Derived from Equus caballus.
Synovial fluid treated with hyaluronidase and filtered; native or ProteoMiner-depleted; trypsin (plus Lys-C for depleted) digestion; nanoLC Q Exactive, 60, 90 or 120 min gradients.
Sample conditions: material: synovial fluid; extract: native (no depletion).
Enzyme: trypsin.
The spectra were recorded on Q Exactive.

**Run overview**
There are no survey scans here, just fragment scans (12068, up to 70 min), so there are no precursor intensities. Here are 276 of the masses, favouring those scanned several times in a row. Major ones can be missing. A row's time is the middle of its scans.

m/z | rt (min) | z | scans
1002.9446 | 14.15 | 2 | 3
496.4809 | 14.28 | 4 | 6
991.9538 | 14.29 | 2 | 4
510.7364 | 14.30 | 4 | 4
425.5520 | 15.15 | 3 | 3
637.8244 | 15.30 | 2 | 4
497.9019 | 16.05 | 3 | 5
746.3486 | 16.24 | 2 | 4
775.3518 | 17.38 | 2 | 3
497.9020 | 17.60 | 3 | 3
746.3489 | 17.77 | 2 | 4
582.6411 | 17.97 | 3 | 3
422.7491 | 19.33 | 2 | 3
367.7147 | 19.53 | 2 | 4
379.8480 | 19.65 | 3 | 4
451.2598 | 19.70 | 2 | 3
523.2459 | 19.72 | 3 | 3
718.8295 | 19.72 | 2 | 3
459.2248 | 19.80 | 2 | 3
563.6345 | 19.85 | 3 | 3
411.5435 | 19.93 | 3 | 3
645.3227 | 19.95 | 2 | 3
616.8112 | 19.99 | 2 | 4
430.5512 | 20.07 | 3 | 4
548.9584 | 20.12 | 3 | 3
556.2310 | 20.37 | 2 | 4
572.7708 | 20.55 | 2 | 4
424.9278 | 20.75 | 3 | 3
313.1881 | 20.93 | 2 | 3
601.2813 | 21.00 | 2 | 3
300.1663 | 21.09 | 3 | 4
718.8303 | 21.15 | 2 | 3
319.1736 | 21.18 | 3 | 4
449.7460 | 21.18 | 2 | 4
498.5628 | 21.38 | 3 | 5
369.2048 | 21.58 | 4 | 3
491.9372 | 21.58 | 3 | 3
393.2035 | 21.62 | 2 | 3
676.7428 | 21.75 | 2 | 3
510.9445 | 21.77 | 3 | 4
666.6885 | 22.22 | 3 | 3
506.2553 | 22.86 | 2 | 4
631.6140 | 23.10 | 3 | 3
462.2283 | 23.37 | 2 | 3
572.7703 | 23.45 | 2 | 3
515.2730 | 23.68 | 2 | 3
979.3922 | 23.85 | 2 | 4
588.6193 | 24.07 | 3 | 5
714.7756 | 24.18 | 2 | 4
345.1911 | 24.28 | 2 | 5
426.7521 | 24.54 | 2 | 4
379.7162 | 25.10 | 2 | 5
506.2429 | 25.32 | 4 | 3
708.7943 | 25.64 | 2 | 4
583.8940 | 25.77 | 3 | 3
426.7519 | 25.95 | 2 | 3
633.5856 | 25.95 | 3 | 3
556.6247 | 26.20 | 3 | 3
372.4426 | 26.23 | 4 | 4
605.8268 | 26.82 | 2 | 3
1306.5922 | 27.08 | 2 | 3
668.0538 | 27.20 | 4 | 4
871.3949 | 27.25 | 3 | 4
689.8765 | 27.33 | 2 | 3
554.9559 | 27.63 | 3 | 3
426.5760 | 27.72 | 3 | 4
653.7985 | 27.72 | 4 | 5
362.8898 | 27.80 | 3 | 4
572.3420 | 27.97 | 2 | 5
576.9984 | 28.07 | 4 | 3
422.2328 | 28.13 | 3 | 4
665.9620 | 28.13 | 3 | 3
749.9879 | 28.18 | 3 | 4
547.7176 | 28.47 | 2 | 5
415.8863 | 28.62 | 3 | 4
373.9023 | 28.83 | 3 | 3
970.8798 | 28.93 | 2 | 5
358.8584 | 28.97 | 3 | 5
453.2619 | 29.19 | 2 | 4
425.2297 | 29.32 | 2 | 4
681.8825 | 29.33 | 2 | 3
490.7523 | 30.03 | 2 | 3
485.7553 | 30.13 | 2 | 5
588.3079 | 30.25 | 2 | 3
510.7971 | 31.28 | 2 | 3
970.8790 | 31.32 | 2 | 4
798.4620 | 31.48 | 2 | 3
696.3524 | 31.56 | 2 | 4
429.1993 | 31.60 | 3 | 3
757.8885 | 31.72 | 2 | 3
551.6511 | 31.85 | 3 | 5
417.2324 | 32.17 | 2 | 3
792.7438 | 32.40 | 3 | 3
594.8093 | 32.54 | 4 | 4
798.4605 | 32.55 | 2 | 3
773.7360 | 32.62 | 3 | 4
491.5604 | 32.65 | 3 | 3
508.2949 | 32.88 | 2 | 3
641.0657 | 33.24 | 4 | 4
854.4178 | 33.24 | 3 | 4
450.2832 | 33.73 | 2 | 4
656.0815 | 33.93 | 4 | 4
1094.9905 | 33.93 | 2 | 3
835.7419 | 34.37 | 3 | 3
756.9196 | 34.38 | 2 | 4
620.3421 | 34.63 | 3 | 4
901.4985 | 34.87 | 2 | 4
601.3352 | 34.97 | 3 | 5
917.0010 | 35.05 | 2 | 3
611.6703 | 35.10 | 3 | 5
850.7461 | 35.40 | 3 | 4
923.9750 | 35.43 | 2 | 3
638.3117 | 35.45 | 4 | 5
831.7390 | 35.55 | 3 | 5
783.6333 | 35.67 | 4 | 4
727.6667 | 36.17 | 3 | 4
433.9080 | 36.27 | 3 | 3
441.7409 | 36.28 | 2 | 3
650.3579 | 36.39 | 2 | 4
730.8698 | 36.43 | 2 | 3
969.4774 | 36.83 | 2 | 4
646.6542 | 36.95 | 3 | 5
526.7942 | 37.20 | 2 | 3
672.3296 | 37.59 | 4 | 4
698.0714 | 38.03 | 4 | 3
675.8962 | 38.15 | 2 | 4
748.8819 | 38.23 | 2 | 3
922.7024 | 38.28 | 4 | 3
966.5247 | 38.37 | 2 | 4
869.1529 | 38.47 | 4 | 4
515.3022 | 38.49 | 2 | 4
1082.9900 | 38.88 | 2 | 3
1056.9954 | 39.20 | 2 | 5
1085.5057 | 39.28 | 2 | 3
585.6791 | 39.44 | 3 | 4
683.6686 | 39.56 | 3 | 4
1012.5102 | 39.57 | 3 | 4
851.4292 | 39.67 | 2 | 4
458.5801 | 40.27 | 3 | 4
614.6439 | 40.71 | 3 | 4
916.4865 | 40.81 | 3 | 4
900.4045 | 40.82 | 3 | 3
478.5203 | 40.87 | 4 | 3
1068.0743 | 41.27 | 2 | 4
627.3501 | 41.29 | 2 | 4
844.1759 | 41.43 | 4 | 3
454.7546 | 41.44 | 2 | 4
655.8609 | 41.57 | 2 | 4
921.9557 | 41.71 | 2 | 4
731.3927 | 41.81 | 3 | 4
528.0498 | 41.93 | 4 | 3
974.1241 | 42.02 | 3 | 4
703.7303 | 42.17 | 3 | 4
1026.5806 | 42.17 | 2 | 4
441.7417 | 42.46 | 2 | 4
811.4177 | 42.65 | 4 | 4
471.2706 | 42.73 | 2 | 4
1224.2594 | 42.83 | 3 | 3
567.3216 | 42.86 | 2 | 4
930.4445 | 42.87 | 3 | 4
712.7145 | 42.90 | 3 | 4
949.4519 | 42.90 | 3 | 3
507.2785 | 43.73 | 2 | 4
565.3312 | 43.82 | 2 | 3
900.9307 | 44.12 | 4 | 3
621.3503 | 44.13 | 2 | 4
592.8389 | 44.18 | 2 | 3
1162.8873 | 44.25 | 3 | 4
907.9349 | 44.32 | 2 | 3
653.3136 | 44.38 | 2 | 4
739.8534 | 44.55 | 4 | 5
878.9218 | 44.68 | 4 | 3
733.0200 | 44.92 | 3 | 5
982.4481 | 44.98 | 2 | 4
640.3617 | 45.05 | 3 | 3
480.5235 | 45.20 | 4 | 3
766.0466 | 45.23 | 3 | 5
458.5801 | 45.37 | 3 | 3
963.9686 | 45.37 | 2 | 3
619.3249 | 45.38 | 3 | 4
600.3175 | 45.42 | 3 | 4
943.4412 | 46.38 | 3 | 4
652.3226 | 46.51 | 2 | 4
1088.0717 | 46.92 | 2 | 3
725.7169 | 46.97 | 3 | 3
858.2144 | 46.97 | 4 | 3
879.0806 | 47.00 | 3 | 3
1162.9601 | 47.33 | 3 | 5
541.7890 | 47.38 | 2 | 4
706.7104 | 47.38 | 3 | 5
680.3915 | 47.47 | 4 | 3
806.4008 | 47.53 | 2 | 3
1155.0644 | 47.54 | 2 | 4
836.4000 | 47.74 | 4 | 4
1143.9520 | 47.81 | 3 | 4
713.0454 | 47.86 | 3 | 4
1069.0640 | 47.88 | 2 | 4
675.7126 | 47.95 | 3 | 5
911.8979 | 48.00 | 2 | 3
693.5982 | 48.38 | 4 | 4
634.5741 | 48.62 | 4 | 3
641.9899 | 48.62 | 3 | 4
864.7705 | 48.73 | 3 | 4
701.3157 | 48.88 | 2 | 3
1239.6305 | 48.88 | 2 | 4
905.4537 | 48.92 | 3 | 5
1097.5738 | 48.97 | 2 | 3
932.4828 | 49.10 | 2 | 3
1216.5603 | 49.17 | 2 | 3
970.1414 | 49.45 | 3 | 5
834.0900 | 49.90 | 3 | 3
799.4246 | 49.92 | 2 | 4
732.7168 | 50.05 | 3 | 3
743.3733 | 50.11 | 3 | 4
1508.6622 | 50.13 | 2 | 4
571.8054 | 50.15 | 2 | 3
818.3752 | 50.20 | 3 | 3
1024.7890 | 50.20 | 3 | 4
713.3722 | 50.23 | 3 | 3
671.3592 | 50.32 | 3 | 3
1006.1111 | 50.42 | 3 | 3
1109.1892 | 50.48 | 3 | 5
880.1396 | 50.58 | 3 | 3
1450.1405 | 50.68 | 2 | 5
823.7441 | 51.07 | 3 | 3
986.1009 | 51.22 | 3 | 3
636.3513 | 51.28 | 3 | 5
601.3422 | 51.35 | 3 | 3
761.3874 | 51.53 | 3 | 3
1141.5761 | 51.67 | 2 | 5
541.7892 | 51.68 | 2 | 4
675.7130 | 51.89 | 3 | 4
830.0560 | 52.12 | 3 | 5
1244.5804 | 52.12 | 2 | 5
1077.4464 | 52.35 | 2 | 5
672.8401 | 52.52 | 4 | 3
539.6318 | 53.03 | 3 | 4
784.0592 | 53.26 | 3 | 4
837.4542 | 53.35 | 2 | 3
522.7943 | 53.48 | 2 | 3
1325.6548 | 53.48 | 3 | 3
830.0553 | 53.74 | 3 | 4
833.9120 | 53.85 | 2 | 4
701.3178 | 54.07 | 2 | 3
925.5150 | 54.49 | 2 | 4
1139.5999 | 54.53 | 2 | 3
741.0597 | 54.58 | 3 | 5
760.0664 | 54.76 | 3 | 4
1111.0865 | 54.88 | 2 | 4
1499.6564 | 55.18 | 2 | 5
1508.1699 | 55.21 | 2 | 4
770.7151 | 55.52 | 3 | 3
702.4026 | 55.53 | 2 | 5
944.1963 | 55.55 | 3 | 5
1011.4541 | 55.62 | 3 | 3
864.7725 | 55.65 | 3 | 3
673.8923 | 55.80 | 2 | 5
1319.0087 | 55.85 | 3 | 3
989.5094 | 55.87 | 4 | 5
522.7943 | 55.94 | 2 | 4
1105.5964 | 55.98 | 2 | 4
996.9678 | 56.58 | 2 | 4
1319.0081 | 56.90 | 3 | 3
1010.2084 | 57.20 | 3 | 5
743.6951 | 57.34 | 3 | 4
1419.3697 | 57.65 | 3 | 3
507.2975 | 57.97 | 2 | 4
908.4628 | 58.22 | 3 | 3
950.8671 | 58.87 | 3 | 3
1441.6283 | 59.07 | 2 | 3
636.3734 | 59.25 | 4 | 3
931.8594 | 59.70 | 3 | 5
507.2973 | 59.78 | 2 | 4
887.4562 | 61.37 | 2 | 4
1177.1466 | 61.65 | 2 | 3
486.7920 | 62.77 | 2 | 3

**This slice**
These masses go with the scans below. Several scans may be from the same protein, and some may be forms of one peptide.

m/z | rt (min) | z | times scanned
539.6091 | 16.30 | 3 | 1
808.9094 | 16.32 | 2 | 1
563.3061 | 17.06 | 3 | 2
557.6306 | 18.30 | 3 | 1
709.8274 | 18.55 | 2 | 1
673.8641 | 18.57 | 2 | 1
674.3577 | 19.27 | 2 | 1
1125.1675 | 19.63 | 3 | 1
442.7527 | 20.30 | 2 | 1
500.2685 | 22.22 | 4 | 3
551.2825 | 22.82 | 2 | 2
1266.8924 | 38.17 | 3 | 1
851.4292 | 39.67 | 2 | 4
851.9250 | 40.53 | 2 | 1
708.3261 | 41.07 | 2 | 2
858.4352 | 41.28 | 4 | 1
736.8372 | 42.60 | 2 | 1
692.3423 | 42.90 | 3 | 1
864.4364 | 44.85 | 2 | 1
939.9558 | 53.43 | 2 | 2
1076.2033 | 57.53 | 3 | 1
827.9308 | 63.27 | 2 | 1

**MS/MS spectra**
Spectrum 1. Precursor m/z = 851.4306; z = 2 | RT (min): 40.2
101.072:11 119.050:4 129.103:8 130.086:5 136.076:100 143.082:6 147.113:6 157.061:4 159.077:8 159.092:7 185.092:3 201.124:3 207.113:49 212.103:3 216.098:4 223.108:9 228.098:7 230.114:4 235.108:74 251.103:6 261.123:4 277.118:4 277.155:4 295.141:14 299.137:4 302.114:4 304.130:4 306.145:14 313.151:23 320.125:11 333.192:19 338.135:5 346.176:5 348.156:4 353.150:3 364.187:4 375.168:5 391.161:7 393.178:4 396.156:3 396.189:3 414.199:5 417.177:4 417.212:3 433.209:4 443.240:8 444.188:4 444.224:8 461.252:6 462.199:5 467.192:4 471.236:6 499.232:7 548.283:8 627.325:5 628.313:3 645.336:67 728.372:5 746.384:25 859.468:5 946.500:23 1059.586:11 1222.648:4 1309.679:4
Matched peaks:
  147.11 y1 +K
  333.19 y2 +W
  461.25 y3 +Q
  548.28 y4 +S
  645.34 y5 +P
  746.38 y6 +T
  859.47 y7 +L
  946.50 y8 +S
  1059.59 y9 +L
  1222.65 y10 +Y
  1309.68 y11 +S
  235.11 b2 +YA
  306.15 b3 +A
  393.18 b4 +S
  129.10 y1-H2O
  130.09 y1-NH3
  443.24 y3-H2O
  444.22 y3-NH3
  627.33 y5-H2O
  628.31 y5-NH3
  728.37 y6-H2O
  375.17 b4-H2O
  462.20 b5-H2O
  207.11 a2
  143.08 internal AA
  159.08 internal AS
  185.09 internal PS
  201.12 internal LS
  212.10 internal AAS-H2O
  216.10 internal SQ
  223.11 internal SY-CO
  230.11 internal AAS
  251.10 internal SY
  277.16 internal YL
  295.14 internal PSQ-H2O
  313.15 internal PSQ
  320.13 internal SSY-H2O
  338.14 internal SSY
  346.18 internal SYL-H2O
  364.19 internal SYL
  414.20 internal TPSQ
  499.23 internal PSQW
  101.07 imm Q
  136.08 imm Y
  159.09 imm W
Potential peptides:
* YAASSYLSLTPSQWK - very strong
From: Immmunoglobulin lambda light chain variable region (IGL, A0A0A1E981)

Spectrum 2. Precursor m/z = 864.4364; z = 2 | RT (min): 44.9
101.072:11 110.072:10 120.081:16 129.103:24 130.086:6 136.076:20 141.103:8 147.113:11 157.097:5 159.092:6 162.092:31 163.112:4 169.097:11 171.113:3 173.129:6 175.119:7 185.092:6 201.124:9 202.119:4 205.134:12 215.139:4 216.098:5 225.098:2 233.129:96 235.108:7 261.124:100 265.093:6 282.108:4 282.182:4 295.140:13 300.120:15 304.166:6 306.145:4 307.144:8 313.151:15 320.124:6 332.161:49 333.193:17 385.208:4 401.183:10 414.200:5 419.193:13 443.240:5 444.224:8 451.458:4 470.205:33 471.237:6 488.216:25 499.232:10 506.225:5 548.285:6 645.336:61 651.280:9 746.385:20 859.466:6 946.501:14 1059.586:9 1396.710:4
Against scan 1, the neutral mass is about 26.01 Da heavier. The peaks in common include scan 1's y1, y2, y4, y5, y6, y7, y8 and y9. Shifted by that mass: that scan's b2 to 261.12, b3 to 332.16, b4 to 419.19.
Matched peaks:
  147.11 y1 +K
  333.19 y2 +W
  548.29 y4 +SQ
  645.34 y5 +P
  746.39 y6 +T
  859.47 y7 +L
  946.50 y8 +S
  1059.59 y9 +L
  1396.71 y12 +SSY
  261.12 b2 +[Delta:H(2)C(2)]-YA
  332.16 b3 +A
  419.19 b4 +S
  506.23 b5 +S
  129.10 y1-H2O
  130.09 y1-NH3
  443.24 y3-H2O
  444.22 y3-NH3
  401.18 b4-H2O
  488.22 b5-H2O
  651.28 b6-H2O
  162.09 a1
  233.13 a2
  304.17 a3
  157.10 internal PS-CO
  173.13 internal LS-CO
  185.09 internal PS
  201.12 internal LS
  215.14 internal LT
  216.10 internal SQ
  295.14 internal PSQ-H2O
  313.15 internal PSQ
  414.20 internal TPSQ
  499.23 internal PSQW
  101.07 imm Q
  136.08 imm Y
  159.09 imm W
Potential peptides:
* [Delta:H(2)C(2)]-YAASSYLSLTPSQWK - strong
From: Immmunoglobulin lambda light chain variable region (IGL, A0A0A1E981)

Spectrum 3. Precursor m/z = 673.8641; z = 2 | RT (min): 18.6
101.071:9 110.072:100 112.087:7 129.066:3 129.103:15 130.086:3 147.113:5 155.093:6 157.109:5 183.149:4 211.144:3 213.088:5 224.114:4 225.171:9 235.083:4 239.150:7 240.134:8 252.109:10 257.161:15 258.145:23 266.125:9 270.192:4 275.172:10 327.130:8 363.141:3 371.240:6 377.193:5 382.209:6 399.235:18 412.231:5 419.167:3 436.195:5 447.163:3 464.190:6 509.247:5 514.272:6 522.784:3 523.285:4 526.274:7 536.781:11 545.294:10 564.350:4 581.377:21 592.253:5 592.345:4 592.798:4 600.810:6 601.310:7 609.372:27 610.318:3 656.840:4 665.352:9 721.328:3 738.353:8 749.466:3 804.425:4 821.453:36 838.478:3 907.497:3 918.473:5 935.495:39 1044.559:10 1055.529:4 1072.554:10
Matched peaks:
  147.11 y1 +K
  275.17 y2 +Q
  412.23 y3 +H
  526.27 y4 +N
  738.35 y6 +PD
  270.19 b2 +RI
  399.24 b3 +E
  609.37 b5 +PI
  821.45 b7 +PD
  935.50 b8 +N
  1072.55 b9 +H
  536.78 b9++
  600.81 b10++ +Q
  129.10 y1-H2O
  130.09 y1-NH3
  257.16 y2-H2O
  258.15 y2-NH3
  509.25 y4-NH3
  721.33 y6-NH3
  382.21 b3-NH3
  592.35 b5-NH3
  804.43 b7-NH3
  918.47 b8-NH3
  1055.53 b9-NH3
  371.24 a3
  581.38 a5
  907.50 a8
  1044.56 a9
  665.35 p-NH3++
  183.15 internal PI-CO
  211.14 internal PI
  213.09 internal PD
  224.11 internal NH-CO
  252.11 internal NH
  266.13 internal HQ
  327.13 internal PDN
  464.19 internal PDNH
  101.07 imm Q
  110.07 imm H
  112.09 imm R-NH3
  601.31 b10++ iso1
Potential peptides:
* RIEPIPDNHQK - very strong
From: Immunoglobulin heavy constant mu (IGHM, A0A3Q2I9S7) (or a close relative)

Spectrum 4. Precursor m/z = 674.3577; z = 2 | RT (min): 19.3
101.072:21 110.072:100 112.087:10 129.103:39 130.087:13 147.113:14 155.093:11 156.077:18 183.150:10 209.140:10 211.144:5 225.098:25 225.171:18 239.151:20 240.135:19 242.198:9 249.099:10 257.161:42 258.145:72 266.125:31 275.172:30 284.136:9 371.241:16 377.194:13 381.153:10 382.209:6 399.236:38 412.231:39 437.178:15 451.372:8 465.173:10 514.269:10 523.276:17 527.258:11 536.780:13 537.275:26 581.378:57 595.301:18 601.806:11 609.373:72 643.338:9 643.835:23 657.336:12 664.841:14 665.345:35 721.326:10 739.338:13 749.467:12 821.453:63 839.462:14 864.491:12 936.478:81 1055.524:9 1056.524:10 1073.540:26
Compared with scan 3, this peptide measures about 0.99 Da heavier. Recurring here: that scan's b3, b5, b7, y1, y2 and y3. Shifted by that mass, divided by the ion's charge: scan 3's b8 to 936.48, b9 to 1073.54, b9++ to 537.28, y4 to 527.26, y6 to 739.34.
Matched peaks:
  147.11 y1 +K
  275.17 y2 +Q
  412.23 y3 +H
  527.26 y4 +N[Deamidated]
  739.34 y6 +PD
  399.24 b3 +RIE
  609.37 b5 +PI
  821.45 b7 +PD
  936.48 b8 +N[Deamidated]
  1073.54 b9 +H
  537.28 b9++
  129.10 y1-H2O
  130.09 y1-NH3
  257.16 y2-H2O
  258.15 y2-NH3
  721.33 y6-H2O
  382.21 b3-NH3
  1055.52 b9-H2O
  242.20 a2
  371.24 a3
  581.38 a5
  665.35 p-H2O++
  183.15 internal PI-CO
  211.14 internal PI
  266.13 internal HQ
  381.15 internal N[Deamidated]HQ
  465.17 internal PDN[Deamidated]H
  101.07 imm Q
  110.07 imm H
  112.09 imm R-NH3
  1056.52 b9-H2O iso1
Potential peptides:
* RIEPIPDN[Deamidated]HQK - very strong
From: Immunoglobulin heavy constant mu (IGHM, A0A3Q2I9S7) (or a close relative)

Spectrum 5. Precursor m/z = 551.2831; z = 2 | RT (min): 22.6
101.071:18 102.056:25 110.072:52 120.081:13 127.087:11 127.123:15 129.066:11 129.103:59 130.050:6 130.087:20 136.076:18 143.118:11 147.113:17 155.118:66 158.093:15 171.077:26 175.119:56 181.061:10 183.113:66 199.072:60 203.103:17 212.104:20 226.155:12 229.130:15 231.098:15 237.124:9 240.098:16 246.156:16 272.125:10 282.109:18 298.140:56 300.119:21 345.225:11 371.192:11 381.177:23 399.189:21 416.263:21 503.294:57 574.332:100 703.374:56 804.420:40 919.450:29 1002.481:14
Matched peaks:
  175.12 y1 +R
  246.16 y2 +A
  345.23 y3 +V
  416.26 y4 +A
  503.29 y5 +S
  574.33 y6 +A
  703.37 y7 +E
  804.42 y8 +T
  919.45 y9 +D
  183.11 b2 +[Delta:H(2)C(2)]-VG
  298.14 b3 +D
  399.19 b4 +T
  158.09 y1-NH3
  229.13 y2-NH3
  381.18 b4-H2O
  155.12 a2
  371.19 a4
  203.10 internal TE-CO
  231.10 internal TE
  102.06 imm E
Potential peptides:
* [Delta:H(2)C(2)]-VGDTEASAVAR - moderate
From: Alpha-1-B glycoprotein (A1BG, F6VJR6), if the peptide is right

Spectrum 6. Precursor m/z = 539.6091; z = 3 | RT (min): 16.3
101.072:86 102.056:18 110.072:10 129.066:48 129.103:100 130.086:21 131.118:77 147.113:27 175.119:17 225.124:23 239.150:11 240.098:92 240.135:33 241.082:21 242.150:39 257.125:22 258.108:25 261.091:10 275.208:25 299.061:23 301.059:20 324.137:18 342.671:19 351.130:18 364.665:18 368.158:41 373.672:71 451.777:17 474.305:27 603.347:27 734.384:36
Matched peaks:
  147.11 y1 +K
  275.21 y2 +K
  474.31 y4 +AQ
  603.35 y5 +E
  734.38 y6 +M
  242.15 b2 +LQ
  129.10 y1-H2O
  130.09 y1-NH3
  225.12 b2-NH3
  101.07 imm Q
  102.06 imm E
Potential peptides:
* LQEQQQQMEAQKK - very strong
From: Guanylate binding protein family member 6 (GBP6, A0A3Q2LTG3)

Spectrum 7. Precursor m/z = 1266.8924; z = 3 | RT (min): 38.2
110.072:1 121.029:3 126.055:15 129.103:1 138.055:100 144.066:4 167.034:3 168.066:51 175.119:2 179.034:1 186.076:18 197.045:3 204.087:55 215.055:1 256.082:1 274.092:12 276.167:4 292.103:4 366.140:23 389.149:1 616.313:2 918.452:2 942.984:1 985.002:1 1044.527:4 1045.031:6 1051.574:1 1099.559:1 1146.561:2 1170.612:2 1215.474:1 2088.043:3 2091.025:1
Matched peaks:
  175.12 y1 +R
  276.17 y2 +T
  616.31 b5
  1099.56 b9
  1170.61 b10 +A
  138.06 ox HexNAc fragment
  144.07 ox HexNAc fragment
  168.07 ox HexNAc-2H2O
  186.08 ox HexNAc-H2O
  204.09 ox HexNAc
  274.09 ox NeuAc-H2O
  292.10 ox NeuAc
  366.14 ox HexHexNAc
  942.98 Y0++
  1044.53 Y1++
  2088.04 Y1
  389.15 internal C[Carbamidomethyl]LD
  1045.03 Y1++ iso1
Potential peptides:
* KVC[Carbamidomethyl]LDC[Carbamidomethyl]PLLAPLN[Glycan:HexNAc4Hex5NeuAc1]DTR - strong
From: Alpha-2-HS-glycoprotein (AHSG, A0A5F5Q0V8)

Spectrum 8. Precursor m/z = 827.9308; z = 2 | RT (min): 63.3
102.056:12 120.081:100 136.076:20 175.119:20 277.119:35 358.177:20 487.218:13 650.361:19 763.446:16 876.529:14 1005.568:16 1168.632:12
Matched peaks:
  175.12 y1 +R
  650.36 y5
  763.45 y6 +L
  876.53 y7 +L
  1005.57 y8 +E
  1168.63 y9 +Y
  358.18 b3 +[Gln->pyro-Glu]-QVF
  487.22 b4 +E
  277.12 internal FE
  102.06 imm E
  120.08 imm F
  136.08 imm Y
Potential peptides:
* [Gln->pyro-Glu]-QVFEYELLSQFLR - very strong
From: Myocilin (MYOC, F6QKR7)

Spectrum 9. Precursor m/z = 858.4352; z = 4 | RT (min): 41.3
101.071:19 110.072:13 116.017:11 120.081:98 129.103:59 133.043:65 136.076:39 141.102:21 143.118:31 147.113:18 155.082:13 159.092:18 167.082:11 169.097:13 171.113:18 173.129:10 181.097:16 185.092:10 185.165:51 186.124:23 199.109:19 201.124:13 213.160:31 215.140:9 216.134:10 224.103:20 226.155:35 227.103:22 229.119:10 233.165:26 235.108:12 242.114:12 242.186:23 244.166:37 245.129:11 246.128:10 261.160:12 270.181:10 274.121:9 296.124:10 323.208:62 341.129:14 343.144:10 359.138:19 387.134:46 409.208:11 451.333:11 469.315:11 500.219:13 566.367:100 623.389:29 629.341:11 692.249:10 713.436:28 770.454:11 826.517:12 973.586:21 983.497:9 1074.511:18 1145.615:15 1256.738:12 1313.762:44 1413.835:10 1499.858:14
Matched peaks:
  147.11 y1 +K
  244.17 y2 +P
  469.32 y4 +PK
  566.37 y5 +P
  713.44 y6 +F
  826.52 y7 +I
  973.59 y8 +F
  1256.74 y11 +PSV
  1313.76 y12 +G
  1499.86 y14 +SV
  171.11 b1 +[Carbamidomethyl]-I
  270.18 b2 +V
  1074.51 b9
  129.10 y1-H2O
  226.16 y2-H2O
  143.12 a1
  242.19 a2
  224.10 internal GPS-H2O
  242.11 internal GPS
  323.21 internal PPK
  341.13 internal C[Carbamidomethyl]PT-H2O
  359.14 internal C[Carbamidomethyl]PT
  387.13 internal C[Carbamidomethyl]PE
  500.22 internal PEC[Carbamidomethyl]L
  120.08 imm F
  133.04 imm C(cam)
Potential peptides:
* [Carbamidomethyl]-IVIKEC[Carbamidomethyl]GGC[Carbamidomethyl]PTC[Carbamidomethyl]PEC[Carbamidomethyl]LSVGPSVFIFPPKPK - very weak
* IVIK[Carbamidomethyl]EC[Carbamidomethyl]GGC[Carbamidomethyl]PTC[Carbamidomethyl]PEC[Carbamidomethyl]LSVGPSVFIFPPKPK - very weak
* IVIKE[Carbamidomethyl]C[Carbamidomethyl]GGC[Carbamidomethyl]PTC[Carbamidomethyl]PEC[Carbamidomethyl]LSVGPSVFIFPPKPK - very weak
From: Ig-like domain-containing protein (H9GZT5), if the peptide is right

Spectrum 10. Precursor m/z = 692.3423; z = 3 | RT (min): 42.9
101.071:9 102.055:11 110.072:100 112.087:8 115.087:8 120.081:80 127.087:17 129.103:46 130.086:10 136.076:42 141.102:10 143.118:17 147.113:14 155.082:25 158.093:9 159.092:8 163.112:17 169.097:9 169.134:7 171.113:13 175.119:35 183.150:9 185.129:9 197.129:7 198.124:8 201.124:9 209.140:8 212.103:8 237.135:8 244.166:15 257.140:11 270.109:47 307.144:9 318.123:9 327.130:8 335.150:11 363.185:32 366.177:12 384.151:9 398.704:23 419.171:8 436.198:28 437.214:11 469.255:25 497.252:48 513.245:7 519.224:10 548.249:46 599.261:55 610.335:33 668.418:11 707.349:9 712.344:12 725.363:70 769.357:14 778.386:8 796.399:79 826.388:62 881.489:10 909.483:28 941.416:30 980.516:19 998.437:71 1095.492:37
Matched peaks:
  175.12 y1 +R
  335.15 y2 +C[Carbamidomethyl]
  436.20 y3 +T
  599.26 y4 +Y
  712.34 y5 +L
  826.39 y7 +GG
  941.42 y8 +D
  998.44 y9 +G
  1095.49 y10 +P
  548.25 y10++
  497.25 b4
  610.34 b5 +L
  725.36 b6 +D
  363.19 b6++
  796.40 b7 +A
  398.70 b7++
  909.48 b8 +L
  980.52 b9 +A
  158.09 y1-NH3
  318.12 y2-NH3
  419.17 y3-NH3
  707.35 b6-H2O
  778.39 b7-H2O
  185.13 a2
  469.26 a4
  881.49 a8
  127.09 internal PG-CO
  141.10 internal AP-CO
  143.12 internal GL-CO
  155.08 internal PG
  169.10 internal AP
  171.11 internal GL
  270.11 internal PGD
  327.13 internal PGDG
  366.18 internal HLD
  384.15 internal PGDGG
  437.21 internal HLDA
  513.25 internal FHLD
  110.07 imm H
  112.09 imm R-NH3
  120.08 imm F
  136.08 imm Y
Potential peptides:
* [Delta:H(2)C(2)]-VSFHLDALAPGDGGLYTC[Carbamidomethyl]R - strong
From: Alpha-1-B glycoprotein (A1BG, F6VJR6)

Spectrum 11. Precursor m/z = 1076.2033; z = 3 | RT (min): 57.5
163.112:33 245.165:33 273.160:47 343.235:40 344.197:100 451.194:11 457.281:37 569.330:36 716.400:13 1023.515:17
Matched peaks:
  343.24 y3 +PVK
  569.33 y5 +PE
  716.40 y6 +F
  1023.52 y9 +SGY
  273.16 b2 +[Delta:H(2)C(2)]-VF
  344.20 b3 +A
  457.28 b4 +L
  245.17 a2
Potential peptides:
* [Delta:H(2)C(2)]-VFALAPGC[Carbamidomethyl]GTTSDSTVALGC[Carbamidomethyl]LVSGYFPEPVK - weak
From: Immunoglobulin heavy constant mu (IGHM, A0A3Q2I9S7), if the peptide is right

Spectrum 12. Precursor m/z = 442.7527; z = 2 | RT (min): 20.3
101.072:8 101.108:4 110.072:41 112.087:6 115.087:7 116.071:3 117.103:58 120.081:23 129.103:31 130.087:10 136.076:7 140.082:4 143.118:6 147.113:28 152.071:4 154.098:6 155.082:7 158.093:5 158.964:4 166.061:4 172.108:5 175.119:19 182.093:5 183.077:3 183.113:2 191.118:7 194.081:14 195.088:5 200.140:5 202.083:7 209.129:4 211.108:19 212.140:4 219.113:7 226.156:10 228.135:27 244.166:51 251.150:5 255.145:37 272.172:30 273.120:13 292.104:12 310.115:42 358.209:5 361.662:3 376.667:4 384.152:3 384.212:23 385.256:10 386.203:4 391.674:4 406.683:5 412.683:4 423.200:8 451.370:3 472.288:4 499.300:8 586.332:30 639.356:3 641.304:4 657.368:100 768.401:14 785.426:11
Matched peaks:
  175.12 y1 +R
  272.17 y2 +P
  385.26 y3 +L
  499.30 y4 +N
  586.33 y5 +S
  657.37 y6 +A
  785.43 y7 +Q
  228.14 b2 +VQ
  386.20 b4 +AS
  158.09 y1-NH3
  255.15 y2-NH3
  639.36 y6-H2O
  768.40 y7-NH3
  384.21 y7-H2O++
  211.11 b2-NH3
  200.14 a2
  358.21 a4
  202.08 internal SN
  273.12 internal ASN
  101.07 imm Q
  112.09 imm R-NH3
Potential peptides:
* VQASNLPR - very strong
From: Guanylate binding protein family member 6 (GBP6, A0A3Q2LTG3)

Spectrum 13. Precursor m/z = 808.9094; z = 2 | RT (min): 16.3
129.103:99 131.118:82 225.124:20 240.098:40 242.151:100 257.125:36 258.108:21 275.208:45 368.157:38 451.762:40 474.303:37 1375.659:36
The same neutral mass as scan 6, in a different charge state and at about the same time. Shared peaks include that scan's b2, y2 and y4.
Matched peaks:
  275.21 y2 +KK
  474.30 y4 +AQ
  1375.66 y11
  242.15 b2 +LQ
  129.10 y1-H2O
  225.12 b2-NH3
  240.10 internal QE-H2O
  257.13 internal QQ
  258.11 internal QE
Potential peptides:
* LQEQQQQMEAQKK - strong
From: Guanylate binding protein family member 6 (GBP6, A0A3Q2LTG3)

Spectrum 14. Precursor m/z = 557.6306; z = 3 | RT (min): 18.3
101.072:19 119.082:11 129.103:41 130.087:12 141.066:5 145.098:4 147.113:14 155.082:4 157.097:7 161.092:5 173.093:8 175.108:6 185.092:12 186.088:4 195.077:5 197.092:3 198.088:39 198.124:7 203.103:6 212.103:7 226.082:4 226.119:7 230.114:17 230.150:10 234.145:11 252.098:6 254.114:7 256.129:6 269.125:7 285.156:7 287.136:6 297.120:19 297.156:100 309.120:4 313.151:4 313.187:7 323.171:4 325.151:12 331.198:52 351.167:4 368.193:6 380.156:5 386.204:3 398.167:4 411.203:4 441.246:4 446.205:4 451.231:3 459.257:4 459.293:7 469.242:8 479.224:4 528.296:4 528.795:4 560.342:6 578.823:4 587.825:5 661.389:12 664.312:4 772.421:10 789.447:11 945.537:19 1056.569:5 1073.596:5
Matched peaks:
  147.11 y1 +K
  234.15 y2 +S
  331.20 y3 +P
  459.29 y4 +K
  230.15 y4++
  560.34 y5 +T
  661.39 y6 +T
  789.45 y7 +Q
  945.54 y9 +GV
  1073.60 y10 +Q
  587.83 y11++ +T
  197.09 b2 +VN[Ammonia-loss]
  254.11 b3 +G
  325.15 b4 +A
  129.10 y1-H2O
  130.09 y1-NH3
  313.19 y3-H2O
  157.10 y3-H2O++
  772.42 y7-NH3
  1056.57 y10-NH3
  528.30 y10-H2O++
  578.82 y11-H2O++
  479.22 b6-H2O
  226.12 a3
  297.16 a4
  226.08 internal N[Ammonia-loss]GA
  269.13 internal TQG-H2O
  285.16 internal QGV
  287.14 internal TQG
  297.12 internal N[Ammonia-loss]GAA
  386.20 internal TQGV
  459.26 internal QTTK
  101.07 imm Q
  528.80 y10-H2O++ iso1
Potential peptides:
* VN[Ammonia-loss]GAATTQGVQTTKPSK - moderate
From: Immmunoglobulin lambda light chain variable region (IGL, A0A0A1E981), if the peptide is right

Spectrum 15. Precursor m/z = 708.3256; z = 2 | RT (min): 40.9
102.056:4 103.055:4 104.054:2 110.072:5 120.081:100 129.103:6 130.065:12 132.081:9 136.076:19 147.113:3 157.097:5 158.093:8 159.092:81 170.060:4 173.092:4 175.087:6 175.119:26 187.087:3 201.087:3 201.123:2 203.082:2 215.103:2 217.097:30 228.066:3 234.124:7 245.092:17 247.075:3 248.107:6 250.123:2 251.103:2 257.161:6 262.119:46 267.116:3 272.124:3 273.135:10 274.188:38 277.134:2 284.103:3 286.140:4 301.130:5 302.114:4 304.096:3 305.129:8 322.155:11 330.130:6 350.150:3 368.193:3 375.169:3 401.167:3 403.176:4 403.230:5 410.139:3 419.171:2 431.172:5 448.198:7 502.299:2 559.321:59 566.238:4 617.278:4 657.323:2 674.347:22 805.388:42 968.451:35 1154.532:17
Matched peaks:
  175.12 y1 +R
  274.19 y2 +V
  403.23 y3 +E
  502.30 y4 +V
  559.32 y5 +G
  674.35 y6 +D
  805.39 y7 +M
  968.45 y8 +Y
  1154.53 y9 +W
  262.12 b2 +FN
  448.20 b3 +W
  158.09 y1-NH3
  257.16 y2-NH3
  657.32 y6-NH3
  245.09 b2-NH3
  431.17 b3-NH3
  234.12 a2
  129.10 internal GV-CO
  157.10 internal GV
  247.08 internal MD
  272.12 internal DGV
  273.14 internal NW-CO
  286.14 internal GVE
  301.13 internal NW
  304.10 internal MDG
  322.16 internal WY-CO
  350.15 internal WY
  401.17 internal DGVE
  410.14 internal YMD
  102.06 imm E
  104.05 imm M
  120.08 imm F
  136.08 imm Y
  159.09 imm W
Potential peptides:
* FNWYMDGVEVR - very strong
From: Immunoglobulin heavy constant mu (IGHM, A0A3Q2I9S7)

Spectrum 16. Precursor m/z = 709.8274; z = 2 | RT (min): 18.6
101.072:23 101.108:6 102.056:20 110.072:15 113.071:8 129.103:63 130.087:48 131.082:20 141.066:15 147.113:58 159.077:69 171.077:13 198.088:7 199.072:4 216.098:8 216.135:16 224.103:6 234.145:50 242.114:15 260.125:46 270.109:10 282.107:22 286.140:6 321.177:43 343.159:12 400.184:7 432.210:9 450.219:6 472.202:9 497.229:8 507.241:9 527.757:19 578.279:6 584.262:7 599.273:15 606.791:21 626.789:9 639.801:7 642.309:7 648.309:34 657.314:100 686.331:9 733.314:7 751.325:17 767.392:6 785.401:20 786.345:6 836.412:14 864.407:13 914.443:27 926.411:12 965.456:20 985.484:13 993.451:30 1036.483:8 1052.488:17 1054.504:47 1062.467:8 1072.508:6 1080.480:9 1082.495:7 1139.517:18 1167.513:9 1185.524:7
Matched peaks: none made
Potential peptides: none found

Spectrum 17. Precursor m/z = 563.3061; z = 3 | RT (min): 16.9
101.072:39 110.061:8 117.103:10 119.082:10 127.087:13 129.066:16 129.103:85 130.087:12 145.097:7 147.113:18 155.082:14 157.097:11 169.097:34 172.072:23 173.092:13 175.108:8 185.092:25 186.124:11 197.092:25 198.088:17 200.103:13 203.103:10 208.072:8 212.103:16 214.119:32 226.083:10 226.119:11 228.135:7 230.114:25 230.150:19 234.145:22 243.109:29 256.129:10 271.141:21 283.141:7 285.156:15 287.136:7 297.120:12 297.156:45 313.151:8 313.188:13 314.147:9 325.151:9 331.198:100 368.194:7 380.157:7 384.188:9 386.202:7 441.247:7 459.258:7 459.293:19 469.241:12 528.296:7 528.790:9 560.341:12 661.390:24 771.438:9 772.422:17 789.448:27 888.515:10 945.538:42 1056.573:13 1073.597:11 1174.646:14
Matched peaks:
  147.11 y1 +K
  234.15 y2 +S
  331.20 y3 +P
  459.29 y4 +K
  230.15 y4++
  560.34 y5 +T
  661.39 y6 +T
  789.45 y7 +Q
  888.52 y8 +V
  945.54 y9 +G
  1073.60 y10 +Q
  1174.65 y11 +T
  214.12 b2 +VN
  271.14 b3 +G
  129.10 y1-H2O
  130.09 y1-NH3
  313.19 y3-H2O
  157.10 y3-H2O++
  771.44 y7-H2O
  772.42 y7-NH3
  1056.57 y10-NH3
  528.30 y10-H2O++
  528.79 y10-NH3++
  197.09 b2-NH3
  325.15 b4-NH3
  186.12 a2
  129.07 internal GA
  145.10 internal AT-CO
  155.08 internal AT-H2O
  172.07 internal NG
  173.09 internal AT
  175.11 internal TT-CO
  185.09 internal PS
  200.10 internal GAA
  203.10 internal TT
  212.10 internal TQ-H2O
  228.14 internal VQ
  230.11 internal TQ
  243.11 internal NGA
  285.16 internal QGV
  287.14 internal TQG
  314.15 internal NGAA
  386.20 internal TQGV
  459.26 internal QTTK
  101.07 imm Q
Potential peptides:
* VNGAATTQGVQTTKPSK - very strong
From: Immmunoglobulin lambda light chain variable region (IGL, A0A0A1E981)

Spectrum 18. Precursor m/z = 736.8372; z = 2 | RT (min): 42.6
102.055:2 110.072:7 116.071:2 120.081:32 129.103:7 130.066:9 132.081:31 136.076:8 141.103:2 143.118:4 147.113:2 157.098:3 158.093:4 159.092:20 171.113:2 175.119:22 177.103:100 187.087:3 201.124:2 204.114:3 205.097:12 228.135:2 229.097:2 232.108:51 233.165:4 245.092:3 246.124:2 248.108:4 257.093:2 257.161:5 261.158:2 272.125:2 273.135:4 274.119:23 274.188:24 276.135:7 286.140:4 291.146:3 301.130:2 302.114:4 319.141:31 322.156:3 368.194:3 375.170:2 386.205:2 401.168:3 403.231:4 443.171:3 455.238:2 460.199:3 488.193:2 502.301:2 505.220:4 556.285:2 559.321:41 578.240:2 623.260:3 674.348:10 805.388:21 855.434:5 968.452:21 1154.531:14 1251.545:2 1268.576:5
Against scan 15, this peptide measures about 57.02 Da heavier. The peaks in common include scan 15's y2, y3, y4, y5, y6, y7, y8 and y9. Shifted by that mass: that scan's b2 to 319.14, b3 to 505.22.
Matched peaks:
  175.12 y1 +R
  274.19 y2 +V
  403.23 y3 +E
  502.30 y4 +V
  559.32 y5 +G
  674.35 y6 +D
  805.39 y7 +M
  968.45 y8 +Y
  1154.53 y9 +W
  1268.58 y10 +N
  205.10 b1 +[Carbamidomethyl]-F
  319.14 b2 +N
  505.22 b3 +W
  158.09 y1-NH3
  257.16 y2-NH3
  386.21 y3-NH3
  1251.55 y10-NH3
  301.13 b2-H2O
  302.11 b2-NH3
  488.19 b3-NH3
  177.10 a1
  291.15 a2
  129.10 internal GV-CO
  157.10 internal GV
  272.13 internal DGV
  286.14 internal GVE
  401.17 internal DGVE
  102.06 imm E
  120.08 imm F
  136.08 imm Y
  159.09 imm W
Potential peptides:
* [Carbamidomethyl]-FNWYMDGVEVR - moderate
From: Immunoglobulin heavy constant mu (IGHM, A0A3Q2I9S7), if the peptide is right

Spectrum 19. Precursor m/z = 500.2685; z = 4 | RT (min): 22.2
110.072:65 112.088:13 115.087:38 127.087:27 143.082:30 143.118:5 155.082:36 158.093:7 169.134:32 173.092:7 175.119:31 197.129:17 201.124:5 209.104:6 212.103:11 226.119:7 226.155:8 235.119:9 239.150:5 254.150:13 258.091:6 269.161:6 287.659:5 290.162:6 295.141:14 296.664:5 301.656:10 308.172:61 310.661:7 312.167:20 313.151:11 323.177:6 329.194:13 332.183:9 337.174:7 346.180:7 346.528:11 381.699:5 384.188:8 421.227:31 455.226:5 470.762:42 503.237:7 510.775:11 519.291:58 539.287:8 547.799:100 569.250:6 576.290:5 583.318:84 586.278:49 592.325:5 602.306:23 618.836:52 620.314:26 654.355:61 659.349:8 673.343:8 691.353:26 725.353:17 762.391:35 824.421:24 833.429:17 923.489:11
Matched peaks:
  175.12 y1 +R
  329.19 y3 +PG
  586.28 y5 +PC[Carbamidomethyl]
  421.23 y7++ +VR
  470.76 y8++ +V
  519.29 y9++ +P
  346.53 y9+++
  547.80 y10++ +G
  583.32 y11++ +A
  618.84 y12++ +A
  654.36 y13++ +A
  308.17 b3 +VAH
  620.31 b6 +PNT
  310.66 b6++
  691.35 b7 +A
  346.18 b7++
  762.39 b8 +A
  381.70 b8++
  833.43 b9 +A
  158.09 y1-NH3
  312.17 y3-NH3
  569.25 y5-NH3
  725.35 y6-NH3
  824.42 y7-NH3
  923.49 y8-NH3
  510.78 y9-NH3++
  539.29 y10-NH3++
  290.16 b3-H2O
  602.31 b6-H2O
  301.66 b6-H2O++
  673.34 b7-H2O
  337.17 b7-H2O++
  143.12 a2
  592.33 a6
  115.09 internal AA-CO
  127.09 internal GP-CO
  143.08 internal AA
  155.08 internal GP
  169.13 internal PV-CO
  173.09 internal TA
  197.13 internal PV
  209.10 internal AH
  212.10 internal PN
  226.12 internal AGP
  235.12 internal HP
  254.15 internal GPV
  258.09 internal PC[Carbamidomethyl]
  295.14 internal PNT-H2O
  313.15 internal PNT
  384.19 internal PNTA
  455.23 internal PNTAA
  110.07 imm H
  112.09 imm R-NH3
Potential peptides:
* VAHPNTAAAAGPVVRPC[Carbamidomethyl]PGR - very strong
From: Alpha-2-HS-glycoprotein (AHSG, A0A5F5Q0V8)

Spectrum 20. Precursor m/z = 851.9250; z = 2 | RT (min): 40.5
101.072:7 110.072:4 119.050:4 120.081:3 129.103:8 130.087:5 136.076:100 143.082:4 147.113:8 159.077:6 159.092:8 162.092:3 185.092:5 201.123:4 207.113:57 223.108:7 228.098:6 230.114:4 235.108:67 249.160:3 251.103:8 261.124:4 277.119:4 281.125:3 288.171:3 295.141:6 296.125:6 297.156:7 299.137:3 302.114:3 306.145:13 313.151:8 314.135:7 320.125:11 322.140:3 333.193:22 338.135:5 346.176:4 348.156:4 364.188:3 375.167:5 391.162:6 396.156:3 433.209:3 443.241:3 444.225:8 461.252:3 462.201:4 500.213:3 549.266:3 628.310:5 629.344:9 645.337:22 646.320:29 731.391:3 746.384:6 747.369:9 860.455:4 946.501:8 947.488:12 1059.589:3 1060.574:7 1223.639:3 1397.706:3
Matched peaks:
  147.11 y1 +K
  333.19 y2 +W
  549.27 y4 +SQ[Deamidated]
  646.32 y5 +P
  747.37 y6 +T
  860.46 y7 +L
  947.49 y8 +S
  1060.57 y9 +L
  1223.64 y10 +Y
  1397.71 y12 +SS
  235.11 b2 +YA
  306.15 b3 +A
  129.10 y1-H2O
  130.09 y1-NH3
  444.23 y3-H2O
  628.31 y5-H2O
  375.17 b4-H2O
  462.20 b5-H2O
  207.11 a2
  143.08 internal AA
  159.08 internal AS
  185.09 internal PS
  201.12 internal LS
  223.11 internal SY-CO
  230.11 internal AAS
  251.10 internal SY
  296.13 internal PSQ[Deamidated]-H2O
  314.14 internal PSQ[Deamidated]
  320.13 internal SSY-H2O
  338.14 internal SSY
  346.18 internal SYL-H2O
  364.19 internal SYL
  500.21 internal PSQ[Deamidated]W
  136.08 imm Y
  159.09 imm W
Potential peptides:
* YAASSYLSLTPSQ[Deamidated]WK - very weak
From: Immmunoglobulin lambda light chain variable region (IGL, A0A0A1E981), if the peptide is right

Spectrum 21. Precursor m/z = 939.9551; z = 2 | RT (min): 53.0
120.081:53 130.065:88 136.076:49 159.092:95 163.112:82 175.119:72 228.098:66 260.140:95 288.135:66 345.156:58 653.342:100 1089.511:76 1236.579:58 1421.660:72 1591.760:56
Matched peaks:
  175.12 y1 +R
  653.34 y5
  1089.51 y8 +SWY
  1236.58 y9 +F
  1421.66 y11 +NA
  1591.76 y13 +GL
  288.14 b2 +TW
  345.16 b3 +G
  260.14 a2
  120.08 imm F
  136.08 imm Y
  159.09 imm W
Potential peptides:
* TWGLNAFSWYPFYAR - very strong
From: Milk fat globule EGF and factor V/VIII domain containing (MFGE8, F7B0S3)

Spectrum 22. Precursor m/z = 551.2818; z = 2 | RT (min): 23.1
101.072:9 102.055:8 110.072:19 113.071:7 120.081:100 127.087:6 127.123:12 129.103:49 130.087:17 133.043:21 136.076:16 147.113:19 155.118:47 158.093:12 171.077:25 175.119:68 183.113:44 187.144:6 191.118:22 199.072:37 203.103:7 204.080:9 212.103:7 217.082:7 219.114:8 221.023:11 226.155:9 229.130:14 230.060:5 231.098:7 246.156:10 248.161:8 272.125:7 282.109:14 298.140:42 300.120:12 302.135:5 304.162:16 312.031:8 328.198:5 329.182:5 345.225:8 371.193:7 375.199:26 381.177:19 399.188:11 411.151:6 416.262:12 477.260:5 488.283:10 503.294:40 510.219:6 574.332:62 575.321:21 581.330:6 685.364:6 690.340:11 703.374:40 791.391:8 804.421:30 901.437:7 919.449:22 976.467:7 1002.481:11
Matched peaks:
  175.12 y1 +R
  246.16 y2 +A
  345.23 y3 +V
  416.26 y4 +A
  503.29 y5 +S
  574.33 y6 +A
  703.37 y7 +E
  804.42 y8 +T
  919.45 y9 +D
  976.47 y10 +G
  183.11 b2 +[Delta:H(2)C(2)]-VG
  298.14 b3 +D
  399.19 b4 +T
  158.09 y1-NH3
  229.13 y2-NH3
  328.20 y3-NH3
  685.36 y7-H2O
  901.44 y9-H2O
  381.18 b4-H2O
  510.22 b5-H2O
  155.12 a2
  371.19 a4
  199.07 internal DT-H2O
  203.10 internal TE-CO
  217.08 internal DT
  231.10 internal TE
  302.14 internal TEA
  329.18 internal ASAV
  102.06 imm E
Potential peptides:
* [Delta:H(2)C(2)]-VGDTEASAVAR - strong
From: Alpha-1-B glycoprotein (A1BG, F6VJR6)

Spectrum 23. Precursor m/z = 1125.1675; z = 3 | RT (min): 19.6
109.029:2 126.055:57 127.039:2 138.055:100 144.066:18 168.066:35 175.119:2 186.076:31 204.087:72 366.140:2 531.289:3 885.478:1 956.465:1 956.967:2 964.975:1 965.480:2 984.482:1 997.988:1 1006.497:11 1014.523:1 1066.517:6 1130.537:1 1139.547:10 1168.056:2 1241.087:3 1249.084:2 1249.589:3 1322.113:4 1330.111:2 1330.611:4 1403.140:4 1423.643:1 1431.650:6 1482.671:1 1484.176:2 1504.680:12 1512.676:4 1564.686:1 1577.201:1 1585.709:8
Matched peaks:
  175.12 y1 +R
  531.29 b5
  885.48 b8 +PKE
  1014.52 b9 +E
  138.06 ox HexNAc fragment
  144.07 ox HexNAc fragment
  168.07 ox HexNAc-2H2O
  186.08 ox HexNAc-H2O
  204.09 ox HexNAc
  366.14 ox HexHexNAc
  964.98 Y0++
  1066.52 Y1++
  1139.55 Y1+Fuc++
  1168.06 Y2++
  1241.09 Y2+Fuc++
  1249.08 Y3++
  1330.11 Y4++
  965.48 Y0++ iso1
  1249.59 Y3++ iso1
  1330.61 Y4++ iso1
Potential peptides:
* TATTRPKEEQFN[Glycan:HexNAc4Hex3Fuc1]STYR - strong
From: Immunoglobulin heavy constant mu (IGHM, A0A3Q2I9S7)

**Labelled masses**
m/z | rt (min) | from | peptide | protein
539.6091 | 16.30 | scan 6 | LQEQQQQMEAQKK | GBP6
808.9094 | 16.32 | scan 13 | LQEQQQQMEAQKK | GBP6
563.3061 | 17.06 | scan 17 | VNGAATTQGVQTTKPSK | IGL
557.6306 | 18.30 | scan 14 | VN[Ammonia-loss]GAATTQGVQTTKPSK (uncertain) | IGL, if the peptide is right
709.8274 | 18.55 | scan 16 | not assigned | -
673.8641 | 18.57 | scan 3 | RIEPIPDNHQK | IGHM (or a close relative)
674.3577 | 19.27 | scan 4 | RIEPIPDN[Deamidated]HQK | IGHM (or a close relative)
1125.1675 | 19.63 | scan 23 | TATTRPKEEQFN[Glycan:HexNAc4Hex3Fuc1]STYR | IGHM
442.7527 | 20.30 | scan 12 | VQASNLPR | GBP6
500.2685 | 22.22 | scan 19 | VAHPNTAAAAGPVVRPC[Carbamidomethyl]PGR | AHSG
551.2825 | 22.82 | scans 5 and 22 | [Delta:H(2)C(2)]-VGDTEASAVAR | A1BG
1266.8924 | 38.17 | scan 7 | KVC[Carbamidomethyl]LDC[Carbamidomethyl]PLLAPLN[Glycan:HexNAc4Hex5NeuAc1]DTR | AHSG
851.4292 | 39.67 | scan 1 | YAASSYLSLTPSQWK | IGL
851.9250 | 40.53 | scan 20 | YAASSYLSLTPSQ[Deamidated]WK (only a guess) | IGL, if the peptide is right
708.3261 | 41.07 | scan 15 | FNWYMDGVEVR | IGHM
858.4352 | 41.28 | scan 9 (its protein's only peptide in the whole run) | [Carbamidomethyl]-IVIKEC[Carbamidomethyl]GGC[Carbamidomethyl]PTC[Carbamidomethyl]PEC[Carbamidomethyl]LSVGPSVFIFPPKPK (only a guess) | Ig-like domain-containing protein (H9GZT5), if the peptide is right (rests on one peptide)
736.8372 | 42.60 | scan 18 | [Carbamidomethyl]-FNWYMDGVEVR (uncertain) | IGHM, if the peptide is right
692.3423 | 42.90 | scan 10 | [Delta:H(2)C(2)]-VSFHLDALAPGDGGLYTC[Carbamidomethyl]R | A1BG
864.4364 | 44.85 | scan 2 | [Delta:H(2)C(2)]-YAASSYLSLTPSQWK | IGL
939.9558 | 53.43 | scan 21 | TWGLNAFSWYPFYAR | MFGE8
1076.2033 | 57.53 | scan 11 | [Delta:H(2)C(2)]-VFALAPGC[Carbamidomethyl]GTTSDSTVALGC[Carbamidomethyl]LVSGYFPEPVK (only a guess) | IGHM, if the peptide is right
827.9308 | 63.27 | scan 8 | [Gln->pyro-Glu]-QVFEYELLSQFLR | MYOC

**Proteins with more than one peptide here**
- Scans 1, 2 and 17: 2 peptides of Immmunoglobulin lambda light chain variable region (IGL, A0A0A1E981). These scans cover residues 174-190 and 196-210 of its 225 residues. Scans 14 and 20 may belong here too.
- Scans 3, 4, 15 and 23: 3 peptides of Immunoglobulin heavy constant mu (IGHM, A0A3Q2I9S7). These scans cover residues 125-135 and 191-217 of its 453 residues. 1 of the peptides could also come from a close relative. Scans 11 and 18 may belong here too.
- Scans 6, 12 and 13: 2 peptides of Guanylate binding protein family member 6 (GBP6, A0A3Q2LTG3). These scans cover residues 214-221 and 509-521 of its 629 residues.
- Scans 7 and 19: 2 peptides of Alpha-2-HS-glycoprotein (AHSG, A0A5F5Q0V8). These scans cover residues 143-158 and 338-357 of its 363 residues.
- Scans 10 and 22: 2 peptides of Alpha-1-B glycoprotein (A1BG, F6VJR6). These scans cover residues 265-283 and 447-457 of its 506 residues. Scan 5 may belong here too.